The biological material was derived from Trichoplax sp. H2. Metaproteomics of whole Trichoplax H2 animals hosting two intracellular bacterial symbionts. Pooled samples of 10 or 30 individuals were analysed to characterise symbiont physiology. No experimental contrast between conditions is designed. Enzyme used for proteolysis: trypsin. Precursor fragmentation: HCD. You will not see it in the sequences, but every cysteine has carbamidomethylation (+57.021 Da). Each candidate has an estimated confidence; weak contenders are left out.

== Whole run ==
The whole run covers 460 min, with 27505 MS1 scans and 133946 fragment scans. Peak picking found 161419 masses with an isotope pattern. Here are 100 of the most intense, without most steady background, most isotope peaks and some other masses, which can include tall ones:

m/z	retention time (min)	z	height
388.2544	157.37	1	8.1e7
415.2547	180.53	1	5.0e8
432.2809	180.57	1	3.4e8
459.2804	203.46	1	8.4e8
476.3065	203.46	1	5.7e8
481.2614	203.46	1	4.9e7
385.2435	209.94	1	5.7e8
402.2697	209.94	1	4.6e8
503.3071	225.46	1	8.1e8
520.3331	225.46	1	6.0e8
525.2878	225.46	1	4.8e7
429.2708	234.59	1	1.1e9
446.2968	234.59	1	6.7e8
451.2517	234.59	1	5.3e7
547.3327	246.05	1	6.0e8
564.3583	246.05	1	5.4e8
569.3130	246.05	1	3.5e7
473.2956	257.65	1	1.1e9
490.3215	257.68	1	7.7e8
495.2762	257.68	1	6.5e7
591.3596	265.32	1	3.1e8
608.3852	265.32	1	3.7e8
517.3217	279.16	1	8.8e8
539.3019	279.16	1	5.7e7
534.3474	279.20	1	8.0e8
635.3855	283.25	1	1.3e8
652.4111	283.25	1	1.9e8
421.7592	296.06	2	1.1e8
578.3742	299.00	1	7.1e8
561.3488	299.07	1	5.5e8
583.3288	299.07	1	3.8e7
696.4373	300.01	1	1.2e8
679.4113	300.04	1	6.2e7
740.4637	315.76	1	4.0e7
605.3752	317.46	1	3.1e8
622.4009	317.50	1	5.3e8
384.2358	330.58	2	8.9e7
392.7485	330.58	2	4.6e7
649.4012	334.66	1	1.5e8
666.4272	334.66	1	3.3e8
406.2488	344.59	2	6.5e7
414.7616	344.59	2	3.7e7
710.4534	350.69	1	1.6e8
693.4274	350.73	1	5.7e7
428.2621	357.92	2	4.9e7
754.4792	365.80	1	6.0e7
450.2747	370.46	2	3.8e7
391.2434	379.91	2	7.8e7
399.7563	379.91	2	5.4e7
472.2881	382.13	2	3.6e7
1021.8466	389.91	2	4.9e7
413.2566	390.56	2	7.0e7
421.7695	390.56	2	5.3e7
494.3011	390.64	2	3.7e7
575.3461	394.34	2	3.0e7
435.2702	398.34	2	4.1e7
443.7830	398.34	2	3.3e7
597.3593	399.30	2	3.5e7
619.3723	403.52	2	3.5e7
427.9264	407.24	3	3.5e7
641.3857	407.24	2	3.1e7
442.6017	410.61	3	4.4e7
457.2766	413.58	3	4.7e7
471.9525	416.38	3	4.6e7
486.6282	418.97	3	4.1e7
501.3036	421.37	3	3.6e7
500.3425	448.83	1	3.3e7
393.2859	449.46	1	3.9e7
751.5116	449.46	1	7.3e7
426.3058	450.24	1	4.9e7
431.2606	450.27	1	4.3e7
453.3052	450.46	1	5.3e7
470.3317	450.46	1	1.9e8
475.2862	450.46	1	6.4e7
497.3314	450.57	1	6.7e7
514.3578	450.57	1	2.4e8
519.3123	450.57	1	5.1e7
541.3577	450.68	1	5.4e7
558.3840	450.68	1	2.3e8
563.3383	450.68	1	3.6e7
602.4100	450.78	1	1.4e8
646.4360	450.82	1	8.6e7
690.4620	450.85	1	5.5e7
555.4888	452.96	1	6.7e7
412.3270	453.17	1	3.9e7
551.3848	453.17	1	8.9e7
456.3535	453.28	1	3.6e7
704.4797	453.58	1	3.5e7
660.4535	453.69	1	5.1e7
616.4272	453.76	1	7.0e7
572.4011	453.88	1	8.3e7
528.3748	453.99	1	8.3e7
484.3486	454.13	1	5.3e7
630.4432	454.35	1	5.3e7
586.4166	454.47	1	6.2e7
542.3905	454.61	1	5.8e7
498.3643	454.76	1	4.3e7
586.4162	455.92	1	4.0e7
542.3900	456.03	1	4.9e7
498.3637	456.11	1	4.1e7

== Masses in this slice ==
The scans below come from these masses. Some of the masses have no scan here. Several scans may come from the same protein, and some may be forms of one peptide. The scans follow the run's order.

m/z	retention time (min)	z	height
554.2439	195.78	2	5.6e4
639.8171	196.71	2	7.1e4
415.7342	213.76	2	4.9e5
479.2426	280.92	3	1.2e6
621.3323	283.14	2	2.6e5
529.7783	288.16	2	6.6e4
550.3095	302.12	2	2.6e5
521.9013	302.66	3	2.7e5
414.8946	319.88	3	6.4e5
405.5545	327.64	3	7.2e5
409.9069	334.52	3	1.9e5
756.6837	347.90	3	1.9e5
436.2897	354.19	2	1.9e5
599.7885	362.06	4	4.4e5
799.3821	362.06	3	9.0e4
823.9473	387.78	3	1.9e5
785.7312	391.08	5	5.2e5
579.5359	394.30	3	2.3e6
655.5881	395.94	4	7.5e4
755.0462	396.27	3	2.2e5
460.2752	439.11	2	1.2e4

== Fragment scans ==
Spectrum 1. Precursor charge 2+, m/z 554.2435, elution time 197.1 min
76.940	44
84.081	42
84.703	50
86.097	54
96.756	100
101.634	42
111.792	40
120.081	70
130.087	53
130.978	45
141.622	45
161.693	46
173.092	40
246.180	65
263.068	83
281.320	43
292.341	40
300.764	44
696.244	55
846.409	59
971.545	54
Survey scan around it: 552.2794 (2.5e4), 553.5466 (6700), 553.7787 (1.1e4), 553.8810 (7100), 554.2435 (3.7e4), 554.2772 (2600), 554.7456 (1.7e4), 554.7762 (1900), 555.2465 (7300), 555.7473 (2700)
Peptide call: M(+15.99)DPNCVEVK
Assignment confidence: probable, 90%
Next best: none
Source protein: Uncharacterized protein (TRIADDRAFT_32264, B3SAJ0, Trichoplax adhaerens)
Fragment matches: 246.180 is y2, 263.068 is b2, 130.087 is y1-NH3, 84.081 is immonium K-NH3

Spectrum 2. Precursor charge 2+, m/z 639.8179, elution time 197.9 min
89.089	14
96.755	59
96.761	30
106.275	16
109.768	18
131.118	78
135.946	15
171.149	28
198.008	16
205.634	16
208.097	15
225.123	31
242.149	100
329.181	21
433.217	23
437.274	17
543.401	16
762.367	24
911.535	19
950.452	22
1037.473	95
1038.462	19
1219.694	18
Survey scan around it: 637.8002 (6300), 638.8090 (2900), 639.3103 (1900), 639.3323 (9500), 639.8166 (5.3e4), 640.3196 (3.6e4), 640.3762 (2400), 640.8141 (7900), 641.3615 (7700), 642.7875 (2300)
Peptide call: LQSSTTIDSNGR
Assignment confidence: probable, 90%
Next best: none
Source protein: Large ribosomal subunit protein eL28 (TRIADDRAFT_63092, B3RP55, Trichoplax adhaerens)
Fragment matches: 433.217 is y4, 762.367 is y7, 950.452 is y9, 1037.473 is y10, 242.149 is b2, 329.181 is b3, 225.123 is b2-NH3

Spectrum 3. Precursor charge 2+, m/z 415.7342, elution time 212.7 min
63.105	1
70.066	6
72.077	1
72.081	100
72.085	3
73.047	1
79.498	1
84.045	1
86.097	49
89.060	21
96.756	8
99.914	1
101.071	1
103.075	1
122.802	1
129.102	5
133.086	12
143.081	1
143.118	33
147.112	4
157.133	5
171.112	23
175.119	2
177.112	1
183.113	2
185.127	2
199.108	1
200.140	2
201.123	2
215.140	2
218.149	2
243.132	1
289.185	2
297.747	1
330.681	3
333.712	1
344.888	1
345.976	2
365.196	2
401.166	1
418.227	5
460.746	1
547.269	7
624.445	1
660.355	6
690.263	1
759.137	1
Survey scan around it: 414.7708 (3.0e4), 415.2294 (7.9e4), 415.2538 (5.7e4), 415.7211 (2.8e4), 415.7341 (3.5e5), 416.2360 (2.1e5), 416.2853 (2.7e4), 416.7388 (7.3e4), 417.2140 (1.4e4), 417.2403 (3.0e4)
Peptide call: VAIEEAAK
Assignment confidence: confident, 99%
Next best: none
Source protein: Tetraspanin (TRIADDRAFT_38462, B3SBM3, Trichoplax adhaerens)
Fragment matches: 147.112 is y1, 218.149 is y2, 289.185 is y3, 418.227 is y4, 547.269 is y5, 660.355 is y6, 330.681 is y6²⁺, 171.112 is b2, 129.102 is y1-H2O, 200.140 is y2-H2O, 201.123 is y2-NH3, 143.118 is a2, 143.081 is int AA, 157.133 is int AI-CO, 185.127 is int AI, 215.140 is int IE-CO, 243.132 is int IE, 401.166 is int EEAA, 72.081 is immonium V, 84.045 is immonium E-H2O, 86.097 is immonium L/I

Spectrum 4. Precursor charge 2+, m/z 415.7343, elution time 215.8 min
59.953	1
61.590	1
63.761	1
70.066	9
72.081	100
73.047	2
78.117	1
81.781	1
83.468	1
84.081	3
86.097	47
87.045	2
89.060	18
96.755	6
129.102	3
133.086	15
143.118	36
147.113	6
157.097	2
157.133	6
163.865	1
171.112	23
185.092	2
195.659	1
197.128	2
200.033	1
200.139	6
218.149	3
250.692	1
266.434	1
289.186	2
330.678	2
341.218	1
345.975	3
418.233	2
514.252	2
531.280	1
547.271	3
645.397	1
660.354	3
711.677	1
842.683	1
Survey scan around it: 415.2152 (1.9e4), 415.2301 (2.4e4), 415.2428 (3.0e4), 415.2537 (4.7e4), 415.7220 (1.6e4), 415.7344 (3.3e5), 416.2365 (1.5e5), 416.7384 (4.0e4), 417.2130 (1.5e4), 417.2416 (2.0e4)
The same precursor as scan 3, but 3 min later. Shared peaks include scan 3's b2, y1, y2, y3, y4, y5, y6 and y6²⁺.
Peptide call: VAIEEAAK
Assignment confidence: confident, 99%
Next best: none
Source protein: Tetraspanin (TRIADDRAFT_38462, B3SBM3, Trichoplax adhaerens)
Fragment matches: 147.113 is y1, 218.149 is y2, 289.186 is y3, 418.233 is y4, 547.271 is y5, 660.354 is y6, 330.678 is y6²⁺, 171.112 is b2, 129.102 is y1-H2O, 200.139 is y2-H2O, 143.118 is a2, 72.081 is immonium V, 84.081 is immonium K-NH3, 86.097 is immonium L/I

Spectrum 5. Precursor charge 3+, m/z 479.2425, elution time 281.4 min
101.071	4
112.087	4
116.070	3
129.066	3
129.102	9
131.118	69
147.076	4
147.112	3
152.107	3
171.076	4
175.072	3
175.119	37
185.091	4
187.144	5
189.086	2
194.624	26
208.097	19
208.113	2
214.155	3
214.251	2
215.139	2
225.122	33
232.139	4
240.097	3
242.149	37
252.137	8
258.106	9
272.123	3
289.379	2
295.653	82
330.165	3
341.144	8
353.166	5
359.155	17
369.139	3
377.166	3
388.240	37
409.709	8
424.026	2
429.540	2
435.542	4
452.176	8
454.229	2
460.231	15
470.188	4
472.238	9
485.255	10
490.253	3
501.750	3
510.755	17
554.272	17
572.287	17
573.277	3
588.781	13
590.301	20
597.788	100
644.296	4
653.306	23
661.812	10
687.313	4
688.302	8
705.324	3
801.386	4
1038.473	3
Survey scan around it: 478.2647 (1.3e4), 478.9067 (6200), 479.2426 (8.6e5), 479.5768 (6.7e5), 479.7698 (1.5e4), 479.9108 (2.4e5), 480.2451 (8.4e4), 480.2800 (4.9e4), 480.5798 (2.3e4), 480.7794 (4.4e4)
Peptide call: LQSSTTIDSN(+0.98)GRR
Assignment confidence: confident, 99%
Next best: none
Source protein: Large ribosomal subunit protein eL28 (TRIADDRAFT_63092, B3RP55, Trichoplax adhaerens)
Fragment matches: 175.119 is y1, 388.240 is y3, 194.624 is y3²⁺, 252.137 is y4²⁺, 590.301 is y5, 295.653 is y5²⁺, 705.324 is y6, 353.166 is y6²⁺, 409.709 is y7²⁺, 460.231 is y8²⁺, 510.755 is y9²⁺, 554.272 is y10²⁺, 597.788 is y11²⁺, 661.812 is y12²⁺, 242.149 is b2, 485.255 is y4-H2O, 572.287 is y5-H2O, 573.277 is y5-NH3, 687.313 is y6-H2O, 688.302 is y6-NH3, 801.386 is y7-NH3, 501.750 is y9-H2O²⁺, 588.781 is y11-H2O²⁺, 653.306 is y12-NH3²⁺, 225.122 is b2-NH3, 214.155 is a2, 147.076 is int SS-CO, 171.076 is int ST-H2O, 175.072 is int SS, 187.144 is int TI-CO, 189.086 is int ST, 215.139 is int TI, 330.165 is int TID, 377.166 is int SSTT, 101.071 is immonium Q, 112.087 is immonium R-NH3

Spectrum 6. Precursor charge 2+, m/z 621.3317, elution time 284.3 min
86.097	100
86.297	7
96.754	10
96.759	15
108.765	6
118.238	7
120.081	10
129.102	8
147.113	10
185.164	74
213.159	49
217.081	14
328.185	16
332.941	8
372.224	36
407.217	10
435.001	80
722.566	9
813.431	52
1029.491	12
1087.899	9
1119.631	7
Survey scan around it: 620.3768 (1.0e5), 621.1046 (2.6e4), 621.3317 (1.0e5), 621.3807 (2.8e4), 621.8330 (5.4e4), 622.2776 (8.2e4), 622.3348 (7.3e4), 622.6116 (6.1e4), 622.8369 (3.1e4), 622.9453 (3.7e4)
Peptide call: IVDTPMVNPGAK
Assignment confidence: probable, 90%
Next best: none
Source protein: 15-oxoprostaglandin 13-reductase (TRIADDRAFT_19171, B3RL05, Trichoplax adhaerens)
Fragment matches: 147.113 is y1, 372.224 is y4, 813.431 is y8, 407.217 is y8²⁺, 1029.491 is y10, 213.159 is b2, 328.185 is b3, 129.102 is y1-H2O, 185.164 is a2, 217.081 is int DT, 86.097 is immonium L/I

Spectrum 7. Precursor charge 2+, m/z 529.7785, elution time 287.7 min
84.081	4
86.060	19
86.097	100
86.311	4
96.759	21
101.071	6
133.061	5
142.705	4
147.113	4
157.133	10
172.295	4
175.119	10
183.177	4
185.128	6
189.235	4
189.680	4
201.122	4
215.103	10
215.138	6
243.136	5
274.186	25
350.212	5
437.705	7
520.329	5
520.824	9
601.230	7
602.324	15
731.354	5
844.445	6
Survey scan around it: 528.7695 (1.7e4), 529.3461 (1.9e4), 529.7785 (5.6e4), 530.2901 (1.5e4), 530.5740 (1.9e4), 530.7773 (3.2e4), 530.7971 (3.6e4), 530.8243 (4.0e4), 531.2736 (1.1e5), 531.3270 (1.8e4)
Peptide call: VDLEQDAIR
Assignment confidence: probable, 95%
Next best: none
Source protein: Large ribosomal subunit protein eL28 (TRIADDRAFT_63092, B3RP55, Trichoplax adhaerens)
Fragment matches: 175.119 is y1, 602.324 is y5, 731.354 is y6, 844.445 is y7, 215.103 is b2, 157.133 is int AI-CO, 185.128 is int AI, 86.097 is immonium L/I, 101.071 is immonium Q

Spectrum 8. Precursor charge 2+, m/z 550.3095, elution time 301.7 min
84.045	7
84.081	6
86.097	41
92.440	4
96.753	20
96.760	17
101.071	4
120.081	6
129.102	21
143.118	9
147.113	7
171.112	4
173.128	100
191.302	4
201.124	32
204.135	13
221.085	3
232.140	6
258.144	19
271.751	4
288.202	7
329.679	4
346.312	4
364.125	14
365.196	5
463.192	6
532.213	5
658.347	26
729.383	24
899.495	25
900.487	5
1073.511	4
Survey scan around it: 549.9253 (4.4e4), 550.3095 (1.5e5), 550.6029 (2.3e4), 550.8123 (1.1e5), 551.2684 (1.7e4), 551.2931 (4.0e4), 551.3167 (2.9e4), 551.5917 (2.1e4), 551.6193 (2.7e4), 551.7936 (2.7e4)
Peptide call: TVGIAPNKDGK
Assignment confidence: confident, 99%
Next best: none
Source protein: Large ribosomal subunit protein eL28 (TRIADDRAFT_63092, B3RP55, Trichoplax adhaerens)
Fragment matches: 147.113 is y1, 204.135 is y2, 658.347 is y6, 329.679 is y6²⁺, 729.383 is y7, 365.196 is y7²⁺, 899.495 is y9, 201.124 is b2, 258.144 is b3, 129.102 is y1-H2O, 173.128 is a2, 143.118 is int GI-CO, 171.112 is int GI, 84.081 is immonium K-NH3, 86.097 is immonium L/I

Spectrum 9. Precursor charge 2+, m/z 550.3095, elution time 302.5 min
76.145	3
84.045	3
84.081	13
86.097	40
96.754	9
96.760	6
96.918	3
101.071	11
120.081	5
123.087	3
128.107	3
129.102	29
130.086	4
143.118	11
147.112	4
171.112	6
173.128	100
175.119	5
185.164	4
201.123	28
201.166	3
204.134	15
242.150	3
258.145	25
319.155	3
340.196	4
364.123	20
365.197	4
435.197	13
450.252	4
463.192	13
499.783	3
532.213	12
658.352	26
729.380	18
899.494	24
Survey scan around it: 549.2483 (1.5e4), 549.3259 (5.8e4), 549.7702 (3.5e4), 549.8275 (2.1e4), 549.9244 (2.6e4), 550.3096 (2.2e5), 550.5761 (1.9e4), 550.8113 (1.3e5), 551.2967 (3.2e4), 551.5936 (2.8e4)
Same precursor as scan 8. The peaks in common include scan 8's b2, b3, y1, y2, y6, y7, y7²⁺ and y9.
Peptide call: TVGIAPNKDGK
Assignment confidence: confident, 99%
Next best: none
Source protein: Large ribosomal subunit protein eL28 (TRIADDRAFT_63092, B3RP55, Trichoplax adhaerens)
Fragment matches: 147.112 is y1, 204.134 is y2, 658.352 is y6, 729.380 is y7, 365.197 is y7²⁺, 899.494 is y9, 450.252 is y9²⁺, 499.783 is y10²⁺, 201.123 is b2, 258.145 is b3, 129.102 is y1-H2O, 130.086 is y1-NH3, 173.128 is a2, 143.118 is int GI-CO, 171.112 is int GI, 242.150 is int GIA, 340.196 is int PNK, 84.081 is immonium K-NH3, 86.097 is immonium L/I

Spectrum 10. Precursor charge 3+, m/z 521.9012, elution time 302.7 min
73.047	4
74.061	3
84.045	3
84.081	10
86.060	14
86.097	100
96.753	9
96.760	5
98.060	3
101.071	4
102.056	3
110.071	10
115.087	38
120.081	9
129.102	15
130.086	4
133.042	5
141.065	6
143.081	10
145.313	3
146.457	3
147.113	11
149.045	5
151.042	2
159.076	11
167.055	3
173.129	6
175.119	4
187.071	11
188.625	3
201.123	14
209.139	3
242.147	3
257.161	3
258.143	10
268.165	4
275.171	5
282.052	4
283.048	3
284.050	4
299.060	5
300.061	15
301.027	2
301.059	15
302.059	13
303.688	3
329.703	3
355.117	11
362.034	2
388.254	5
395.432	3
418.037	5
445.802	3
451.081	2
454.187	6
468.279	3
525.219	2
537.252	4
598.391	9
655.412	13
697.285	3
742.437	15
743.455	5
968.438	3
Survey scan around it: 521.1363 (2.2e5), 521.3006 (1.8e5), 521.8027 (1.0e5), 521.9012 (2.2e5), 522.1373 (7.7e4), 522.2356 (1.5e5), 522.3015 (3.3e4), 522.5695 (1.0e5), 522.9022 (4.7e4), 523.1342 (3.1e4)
Peptide call: AAGCHVIGTCSSSEK
Assignment confidence: probable, 90%
Next best: none
Source protein: 15-oxoprostaglandin 13-reductase (TRIADDRAFT_19171, B3RL05, Trichoplax adhaerens)
Fragment matches: 147.113 is y1, 74.061 is y1²⁺, 537.252 is y5, 697.285 is y6, 968.438 is y9, 143.081 is b2, 129.102 is y1-H2O, 130.086 is y1-NH3, 258.143 is y2-H2O, 115.087 is a2, 355.117 is int GCH, 454.187 is int GCHV, 84.045 is immonium E-H2O, 84.081 is immonium K-NH3, 86.097 is immonium L/I, 102.056 is immonium E, 110.071 is immonium H, 133.042 is immonium C(cam)

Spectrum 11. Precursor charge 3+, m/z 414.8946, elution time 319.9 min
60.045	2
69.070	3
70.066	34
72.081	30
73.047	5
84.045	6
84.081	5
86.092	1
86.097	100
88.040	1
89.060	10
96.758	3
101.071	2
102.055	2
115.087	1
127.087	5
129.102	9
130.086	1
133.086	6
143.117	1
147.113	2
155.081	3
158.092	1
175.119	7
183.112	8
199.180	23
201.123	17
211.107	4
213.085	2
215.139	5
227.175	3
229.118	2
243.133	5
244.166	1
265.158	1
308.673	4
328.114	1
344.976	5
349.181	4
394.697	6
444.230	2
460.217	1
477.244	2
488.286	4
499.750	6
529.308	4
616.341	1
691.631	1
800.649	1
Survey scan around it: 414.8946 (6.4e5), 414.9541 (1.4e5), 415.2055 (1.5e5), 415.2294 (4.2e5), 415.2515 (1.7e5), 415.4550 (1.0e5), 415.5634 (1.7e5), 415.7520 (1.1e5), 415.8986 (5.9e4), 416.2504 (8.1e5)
Peptide call: IIEVGDSPKER
Assignment confidence: confident, 99%
Next best: none
Source protein: Translocon Sec61/SecY plug domain-containing protein (TRIADDRAFT_63808, B3RQT2, Trichoplax adhaerens)
Fragment matches: 175.119 is y1, 529.308 is y4, 265.158 is y4²⁺, 616.341 is y5, 308.673 is y5²⁺, 394.697 is y7²⁺, 444.230 is y8²⁺, 227.175 is b2, 158.092 is y1-NH3, 499.750 is y9-H2O²⁺, 199.180 is a2, 201.123 is int EV-CO, 211.107 is int EV-H2O, 215.139 is int IE-CO, 229.118 is int EV, 243.133 is int IE, 60.045 is immonium S, 70.066 is immonium P, 72.081 is immonium V, 84.045 is immonium E-H2O, 84.081 is immonium K-NH3, 86.097 is immonium L/I, 88.040 is immonium D, 102.055 is immonium E

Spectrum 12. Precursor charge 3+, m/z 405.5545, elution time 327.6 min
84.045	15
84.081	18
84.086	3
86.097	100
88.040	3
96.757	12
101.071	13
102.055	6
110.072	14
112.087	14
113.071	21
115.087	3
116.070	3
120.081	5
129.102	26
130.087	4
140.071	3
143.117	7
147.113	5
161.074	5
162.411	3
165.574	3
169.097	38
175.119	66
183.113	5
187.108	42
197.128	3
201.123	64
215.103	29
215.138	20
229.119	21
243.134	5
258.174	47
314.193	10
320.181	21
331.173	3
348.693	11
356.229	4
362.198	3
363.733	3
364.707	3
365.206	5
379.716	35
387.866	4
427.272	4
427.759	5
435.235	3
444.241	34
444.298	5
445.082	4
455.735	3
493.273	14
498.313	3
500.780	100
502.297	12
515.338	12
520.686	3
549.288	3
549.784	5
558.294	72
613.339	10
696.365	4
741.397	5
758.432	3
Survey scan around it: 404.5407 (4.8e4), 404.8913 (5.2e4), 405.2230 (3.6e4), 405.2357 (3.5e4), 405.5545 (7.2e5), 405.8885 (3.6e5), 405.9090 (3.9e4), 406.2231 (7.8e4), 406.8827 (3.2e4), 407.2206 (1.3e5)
Against scan 7, this peptide measures about 156.10 Da heavier. Shared peaks include that scan's b2 and y1. Shifted by that mass: that scan's y5 to 758.432 (y6 here).
Peptide call: VDLEQDAIRR
Assignment confidence: confident, 99%
Next best: none
Source protein: Large ribosomal subunit protein eL28 (TRIADDRAFT_63092, B3RP55, Trichoplax adhaerens)
Fragment matches: 175.119 is y1, 444.298 is y3, 515.338 is y4, 258.174 is y4²⁺, 758.432 is y6, 379.716 is y6²⁺, 444.241 is y7²⁺, 500.780 is y8²⁺, 558.294 is y9²⁺, 215.103 is b2, 314.193 is y2-NH3, 427.272 is y3-NH3, 498.313 is y4-NH3, 613.339 is y5-NH3, 741.397 is y6-NH3, 435.235 is y7-H2O²⁺, 549.288 is y9-H2O²⁺, 549.784 is y9-NH3²⁺, 187.108 is a2, 201.123 is int DL-CO, 215.138 is int LE-CO, 229.119 is int DL, 243.134 is int LE, 84.045 is immonium E-H2O, 86.097 is immonium L/I, 88.040 is immonium D, 101.071 is immonium Q, 102.055 is immonium E, 112.087 is immonium R-NH3

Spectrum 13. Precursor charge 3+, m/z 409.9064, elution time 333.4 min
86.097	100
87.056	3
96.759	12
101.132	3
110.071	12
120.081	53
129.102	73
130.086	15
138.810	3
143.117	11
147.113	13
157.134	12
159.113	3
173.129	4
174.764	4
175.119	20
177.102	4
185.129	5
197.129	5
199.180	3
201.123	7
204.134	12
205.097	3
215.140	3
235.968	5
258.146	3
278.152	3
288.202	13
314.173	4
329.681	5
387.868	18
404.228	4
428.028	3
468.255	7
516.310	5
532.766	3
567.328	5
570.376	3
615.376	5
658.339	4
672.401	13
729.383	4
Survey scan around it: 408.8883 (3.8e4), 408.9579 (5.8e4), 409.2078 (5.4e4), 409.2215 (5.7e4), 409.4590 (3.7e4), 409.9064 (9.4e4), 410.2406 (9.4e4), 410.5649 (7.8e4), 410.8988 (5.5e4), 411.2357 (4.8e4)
Against scan 8, the neutral mass is about 128.09 Da heavier. Recurring here: scan 8's y1, y2, y6, y6²⁺ and y7.
Peptide call: KTVGIAPNKDGK
Assignment confidence: probable, 90%
Next best: none
Source protein: Large ribosomal subunit protein eL28 (TRIADDRAFT_63092, B3RP55, Trichoplax adhaerens)
Fragment matches: 147.113 is y1, 204.134 is y2, 658.339 is y6, 329.681 is y6²⁺, 729.383 is y7, 129.102 is y1-H2O, 130.086 is y1-NH3, 404.228 is p-NH3³⁺, 258.146 is int TVG, 86.097 is immonium L/I, 87.056 is immonium N

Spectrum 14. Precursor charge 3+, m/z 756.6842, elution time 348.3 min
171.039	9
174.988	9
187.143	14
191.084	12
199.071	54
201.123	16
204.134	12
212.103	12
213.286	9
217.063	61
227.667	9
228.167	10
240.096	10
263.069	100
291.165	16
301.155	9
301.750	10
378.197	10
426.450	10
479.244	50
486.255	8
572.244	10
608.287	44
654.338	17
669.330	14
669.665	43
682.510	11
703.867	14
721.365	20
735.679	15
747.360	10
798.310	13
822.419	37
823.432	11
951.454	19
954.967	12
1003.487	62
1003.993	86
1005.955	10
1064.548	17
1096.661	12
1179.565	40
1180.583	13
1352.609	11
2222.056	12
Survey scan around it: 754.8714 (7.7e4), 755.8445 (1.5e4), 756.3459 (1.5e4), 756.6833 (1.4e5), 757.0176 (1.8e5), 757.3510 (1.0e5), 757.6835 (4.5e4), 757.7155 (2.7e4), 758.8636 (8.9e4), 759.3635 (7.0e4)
Peptide call: M(+15.99)DPNCVEVKDLETIETSSGK
Assignment confidence: confident, 99%
Next best: none
Source protein: Uncharacterized protein (TRIADDRAFT_32264, B3SAJ0, Trichoplax adhaerens)
Fragment matches: 204.134 is y2, 291.165 is y3, 378.197 is y4, 479.244 is y5, 608.287 is y6, 721.365 is y7, 822.419 is y8, 951.454 is y9, 1064.548 is y10, 1179.565 is y11, 654.338 is y12²⁺, 703.867 is y13²⁺, 954.967 is y17²⁺, 1003.487 is y18²⁺, 669.330 is y18³⁺, 263.069 is b2, 199.071 is b2-CH4SO, 798.310 is b7-CH4SO, 212.103 is int PN, 486.255 is int KDLE, 1003.993 is y18²⁺ M+1

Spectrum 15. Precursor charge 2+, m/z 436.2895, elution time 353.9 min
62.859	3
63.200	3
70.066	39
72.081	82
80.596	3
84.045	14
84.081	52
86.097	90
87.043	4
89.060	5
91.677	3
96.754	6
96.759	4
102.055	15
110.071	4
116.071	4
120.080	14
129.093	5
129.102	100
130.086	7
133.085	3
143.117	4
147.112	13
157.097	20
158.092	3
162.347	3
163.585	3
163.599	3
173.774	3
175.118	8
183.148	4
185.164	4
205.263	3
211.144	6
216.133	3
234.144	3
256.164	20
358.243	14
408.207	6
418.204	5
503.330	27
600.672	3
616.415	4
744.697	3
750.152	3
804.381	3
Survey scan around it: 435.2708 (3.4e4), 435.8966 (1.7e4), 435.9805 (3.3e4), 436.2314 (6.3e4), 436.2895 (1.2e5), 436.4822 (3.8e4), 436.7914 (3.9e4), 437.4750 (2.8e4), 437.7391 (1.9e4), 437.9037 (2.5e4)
Peptide call: GVVLSLRK
Assignment confidence: probable, 85%
Next best: none
Source protein: Large ribosomal subunit protein eL28 (TRIADDRAFT_63092, B3RP55, Trichoplax adhaerens)
Fragment matches: 147.112 is y1, 503.330 is y4, 616.415 is y5, 358.243 is y6²⁺, 157.097 is b2, 256.164 is b3, 130.086 is y1-NH3, 129.102 is a2, 72.081 is immonium V, 84.081 is immonium K-NH3, 86.097 is immonium L/I

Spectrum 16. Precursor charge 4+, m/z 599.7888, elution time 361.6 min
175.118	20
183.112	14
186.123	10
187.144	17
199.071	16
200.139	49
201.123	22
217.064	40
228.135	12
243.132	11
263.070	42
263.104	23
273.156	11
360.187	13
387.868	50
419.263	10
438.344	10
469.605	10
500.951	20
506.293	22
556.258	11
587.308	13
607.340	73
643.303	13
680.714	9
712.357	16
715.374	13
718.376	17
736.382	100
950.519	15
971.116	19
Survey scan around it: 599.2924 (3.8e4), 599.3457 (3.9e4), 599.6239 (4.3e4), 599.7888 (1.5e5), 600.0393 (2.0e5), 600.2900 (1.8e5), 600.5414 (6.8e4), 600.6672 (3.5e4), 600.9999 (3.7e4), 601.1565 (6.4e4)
Against scan 14, the neutral mass is about 128.10 Da heavier. Recurring here: scan 14's b2. Shifted by that mass: that scan's y3 to 419.263 (y4 here), y4 to 506.293 (y5 here), y5 to 607.340 (y6 here), y6 to 736.382 (y7 here), y8 to 950.519 (y9 here).
Peptide call: M(+15.99)DPNCVEVKDLETIETSSGKK
Assignment confidence: probable, 90%
Next best: none
Source protein: Uncharacterized protein (TRIADDRAFT_32264, B3SAJ0, Trichoplax adhaerens)
Fragment matches: 419.263 is y4, 506.293 is y5, 607.340 is y6, 736.382 is y7, 950.519 is y9, 718.376 is y13²⁺, 263.070 is b2, 360.187 is y7-NH3²⁺, 199.071 is b2-CH4SO, 186.123 is int GK, 243.132 is int LE, 273.156 is int SGK

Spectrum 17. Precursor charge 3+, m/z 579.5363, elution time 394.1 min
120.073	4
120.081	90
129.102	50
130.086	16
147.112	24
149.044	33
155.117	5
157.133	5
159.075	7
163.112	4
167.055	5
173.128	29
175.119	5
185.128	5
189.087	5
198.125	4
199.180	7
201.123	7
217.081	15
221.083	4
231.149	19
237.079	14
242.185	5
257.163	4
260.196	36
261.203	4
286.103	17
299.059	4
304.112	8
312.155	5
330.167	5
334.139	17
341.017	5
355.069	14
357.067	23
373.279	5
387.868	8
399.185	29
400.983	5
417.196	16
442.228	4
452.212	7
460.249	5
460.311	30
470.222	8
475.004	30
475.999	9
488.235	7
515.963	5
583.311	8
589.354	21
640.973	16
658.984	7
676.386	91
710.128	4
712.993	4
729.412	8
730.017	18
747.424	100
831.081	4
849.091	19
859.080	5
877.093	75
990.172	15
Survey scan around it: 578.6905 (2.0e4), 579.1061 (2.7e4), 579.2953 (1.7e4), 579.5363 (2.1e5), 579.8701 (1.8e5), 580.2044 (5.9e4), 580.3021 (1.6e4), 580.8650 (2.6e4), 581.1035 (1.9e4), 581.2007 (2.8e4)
Peptide call: no reliable match

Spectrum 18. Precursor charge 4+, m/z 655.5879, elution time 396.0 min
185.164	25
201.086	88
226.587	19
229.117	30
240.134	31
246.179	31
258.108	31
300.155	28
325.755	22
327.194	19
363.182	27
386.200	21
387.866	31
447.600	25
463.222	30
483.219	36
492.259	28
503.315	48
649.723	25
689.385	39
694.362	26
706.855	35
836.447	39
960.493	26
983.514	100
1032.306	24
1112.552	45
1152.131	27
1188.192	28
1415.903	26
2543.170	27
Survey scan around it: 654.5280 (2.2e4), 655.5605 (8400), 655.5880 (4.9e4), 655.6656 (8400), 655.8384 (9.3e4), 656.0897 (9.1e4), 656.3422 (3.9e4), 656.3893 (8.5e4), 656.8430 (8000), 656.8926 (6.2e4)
Peptide call: AEQEKNPQAVIDALEFFDAKEVK
Assignment confidence: probable, 90%
Next best: none
Source protein: non-specific serine/threonine protein kinase (TRIADDRAFT_52215, B3RM32, Trichoplax adhaerens)
Fragment matches: 246.179 is y2, 503.315 is y4, 689.385 is y6, 836.447 is y7, 983.514 is y8, 492.259 is y8²⁺, 1112.552 is y9, 960.493 is y17²⁺, 201.086 is b2, 463.222 is b8²⁺, 229.117 is int ID, 258.108 is int EQ, 300.155 is int IDA, 386.200 is int QEK

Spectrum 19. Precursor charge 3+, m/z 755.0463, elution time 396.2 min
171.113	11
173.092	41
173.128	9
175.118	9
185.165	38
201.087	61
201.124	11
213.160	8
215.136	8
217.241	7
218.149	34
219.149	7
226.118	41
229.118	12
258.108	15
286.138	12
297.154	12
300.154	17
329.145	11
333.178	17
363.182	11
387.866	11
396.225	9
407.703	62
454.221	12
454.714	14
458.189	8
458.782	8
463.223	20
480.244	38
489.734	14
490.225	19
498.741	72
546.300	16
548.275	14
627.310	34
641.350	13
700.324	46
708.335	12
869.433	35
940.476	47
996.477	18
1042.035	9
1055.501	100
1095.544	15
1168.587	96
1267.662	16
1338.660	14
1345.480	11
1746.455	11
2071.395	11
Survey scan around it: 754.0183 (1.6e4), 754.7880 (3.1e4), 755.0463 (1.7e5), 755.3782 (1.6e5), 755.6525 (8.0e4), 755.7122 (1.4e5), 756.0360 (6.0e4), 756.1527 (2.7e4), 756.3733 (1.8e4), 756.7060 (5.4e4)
Relative to scan 18, the neutral mass is about 356.21 Da lighter. Shared peaks include scan 18's b2 and b8²⁺. Shifted by that mass: scan 18's y6 to 333.178 (y3 here), y7 to 480.244 (y4 here), y8 to 627.310 (y5 here).
Peptide call: AEQEKNPQAVIDALEFFDAK
Assignment confidence: confident, 99%
Next best: none
Source protein: non-specific serine/threonine protein kinase (TRIADDRAFT_52215, B3RM32, Trichoplax adhaerens)
Fragment matches: 218.149 is y2, 333.178 is y3, 480.244 is y4, 627.310 is y5, 869.433 is y7, 940.476 is y8, 1055.501 is y9, 1168.587 is y10, 1267.662 is y11, 201.087 is b2, 329.145 is b3, 458.189 is b4, 700.324 is b6, 463.223 is b8²⁺, 996.477 is b9, 498.741 is b9²⁺, 1095.544 is b10, 548.275 is b10²⁺, 201.124 is y2-NH3, 454.221 is b8-H2O²⁺, 454.714 is b8-NH3²⁺, 489.734 is b9-H2O²⁺, 490.225 is b9-NH3²⁺, 173.092 is a2, 171.113 is int AV, 185.165 is int VI-CO, 213.160 is int VI, 226.118 is int PQ, 229.118 is int ID, 258.108 is int EQ, 297.154 is int PQA, 300.154 is int IDA, 396.225 is int PQAV

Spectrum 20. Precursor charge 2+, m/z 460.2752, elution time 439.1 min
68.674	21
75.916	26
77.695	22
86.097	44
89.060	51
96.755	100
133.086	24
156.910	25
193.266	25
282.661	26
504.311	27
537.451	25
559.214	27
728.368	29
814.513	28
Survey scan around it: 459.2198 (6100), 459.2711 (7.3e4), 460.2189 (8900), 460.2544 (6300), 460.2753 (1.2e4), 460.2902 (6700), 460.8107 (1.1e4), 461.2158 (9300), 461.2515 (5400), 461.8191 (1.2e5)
Peptide call: VGMKLFPK
Assignment confidence: possible, 55%
Next best: none
Source protein: Hexosyltransferase (TRIADDRAFT_21241, B3RN75, Trichoplax adhaerens), if the peptide is right
Fragment matches: 504.311 is y4, 86.097 is immonium L/I

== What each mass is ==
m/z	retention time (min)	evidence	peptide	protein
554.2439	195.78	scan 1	M(+15.99)DPNCVEVK	Uncharacterized protein (B3SAJ0)
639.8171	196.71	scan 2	LQSSTTIDSNGR	Large ribosomal subunit protein eL28 (B3RP55)
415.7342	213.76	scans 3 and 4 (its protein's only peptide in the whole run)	VAIEEAAK	Tetraspanin (B3SBM3) (rests on one peptide)
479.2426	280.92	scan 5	LQSSTTIDSN(+0.98)GRR	Large ribosomal subunit protein eL28 (B3RP55)
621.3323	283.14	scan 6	IVDTPMVNPGAK	15-oxoprostaglandin 13-reductase (B3RL05)
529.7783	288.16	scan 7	VDLEQDAIR	Large ribosomal subunit protein eL28 (B3RP55)
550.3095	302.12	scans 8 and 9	TVGIAPNKDGK	Large ribosomal subunit protein eL28 (B3RP55)
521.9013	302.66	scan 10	AAGCHVIGTCSSSEK	15-oxoprostaglandin 13-reductase (B3RL05)
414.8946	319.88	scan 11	IIEVGDSPKER	Translocon Sec61/SecY plug domain-containing protein (B3RQT2)
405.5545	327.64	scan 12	VDLEQDAIRR	Large ribosomal subunit protein eL28 (B3RP55)
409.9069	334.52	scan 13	KTVGIAPNKDGK	Large ribosomal subunit protein eL28 (B3RP55)
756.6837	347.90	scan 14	M(+15.99)DPNCVEVKDLETIETSSGK	Uncharacterized protein (B3SAJ0)
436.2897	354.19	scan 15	GVVLSLRK	Large ribosomal subunit protein eL28 (B3RP55)
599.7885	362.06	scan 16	M(+15.99)DPNCVEVKDLETIETSSGKK	Uncharacterized protein (B3SAJ0)
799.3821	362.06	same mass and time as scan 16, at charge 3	M(+15.99)DPNCVEVKDLETIETSSGKK	Uncharacterized protein (B3SAJ0)
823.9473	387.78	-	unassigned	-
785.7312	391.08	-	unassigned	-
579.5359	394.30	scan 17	unassigned	-
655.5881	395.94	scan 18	AEQEKNPQAVIDALEFFDAKEVK	non-specific serine/threonine protein kinase (B3RM32)
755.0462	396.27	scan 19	AEQEKNPQAVIDALEFFDAK	non-specific serine/threonine protein kinase (B3RM32)
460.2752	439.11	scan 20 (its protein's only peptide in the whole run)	VGMKLFPK (uncertain)	Hexosyltransferase (B3RN75), if the peptide is right (rests on one peptide)

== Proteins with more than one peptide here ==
- Scans 1, 14 and 16: 3 peptides of Uncharacterized protein (TRIADDRAFT_32264, B3SAJ0, Trichoplax adhaerens). These scans cover residues 292-312 of its 394 residues.
- Scans 2, 5, 7, 8, 9, 12, 13 and 15: 7 peptides of Large ribosomal subunit protein eL28 (TRIADDRAFT_63092, B3RP55, Trichoplax adhaerens). These scans cover residues 47-66, 76-88 and 104-113 of its 140 residues.
- Scans 6 and 10: 2 peptides of 15-oxoprostaglandin 13-reductase (TRIADDRAFT_19171, B3RL05, Trichoplax adhaerens). These scans cover residues 27-38 and 171-185 of its 349 residues.
- Scans 18 and 19: 2 peptides of non-specific serine/threonine protein kinase (TRIADDRAFT_52215, B3RM32, Trichoplax adhaerens). These scans cover residues 17-39 of its 428 residues.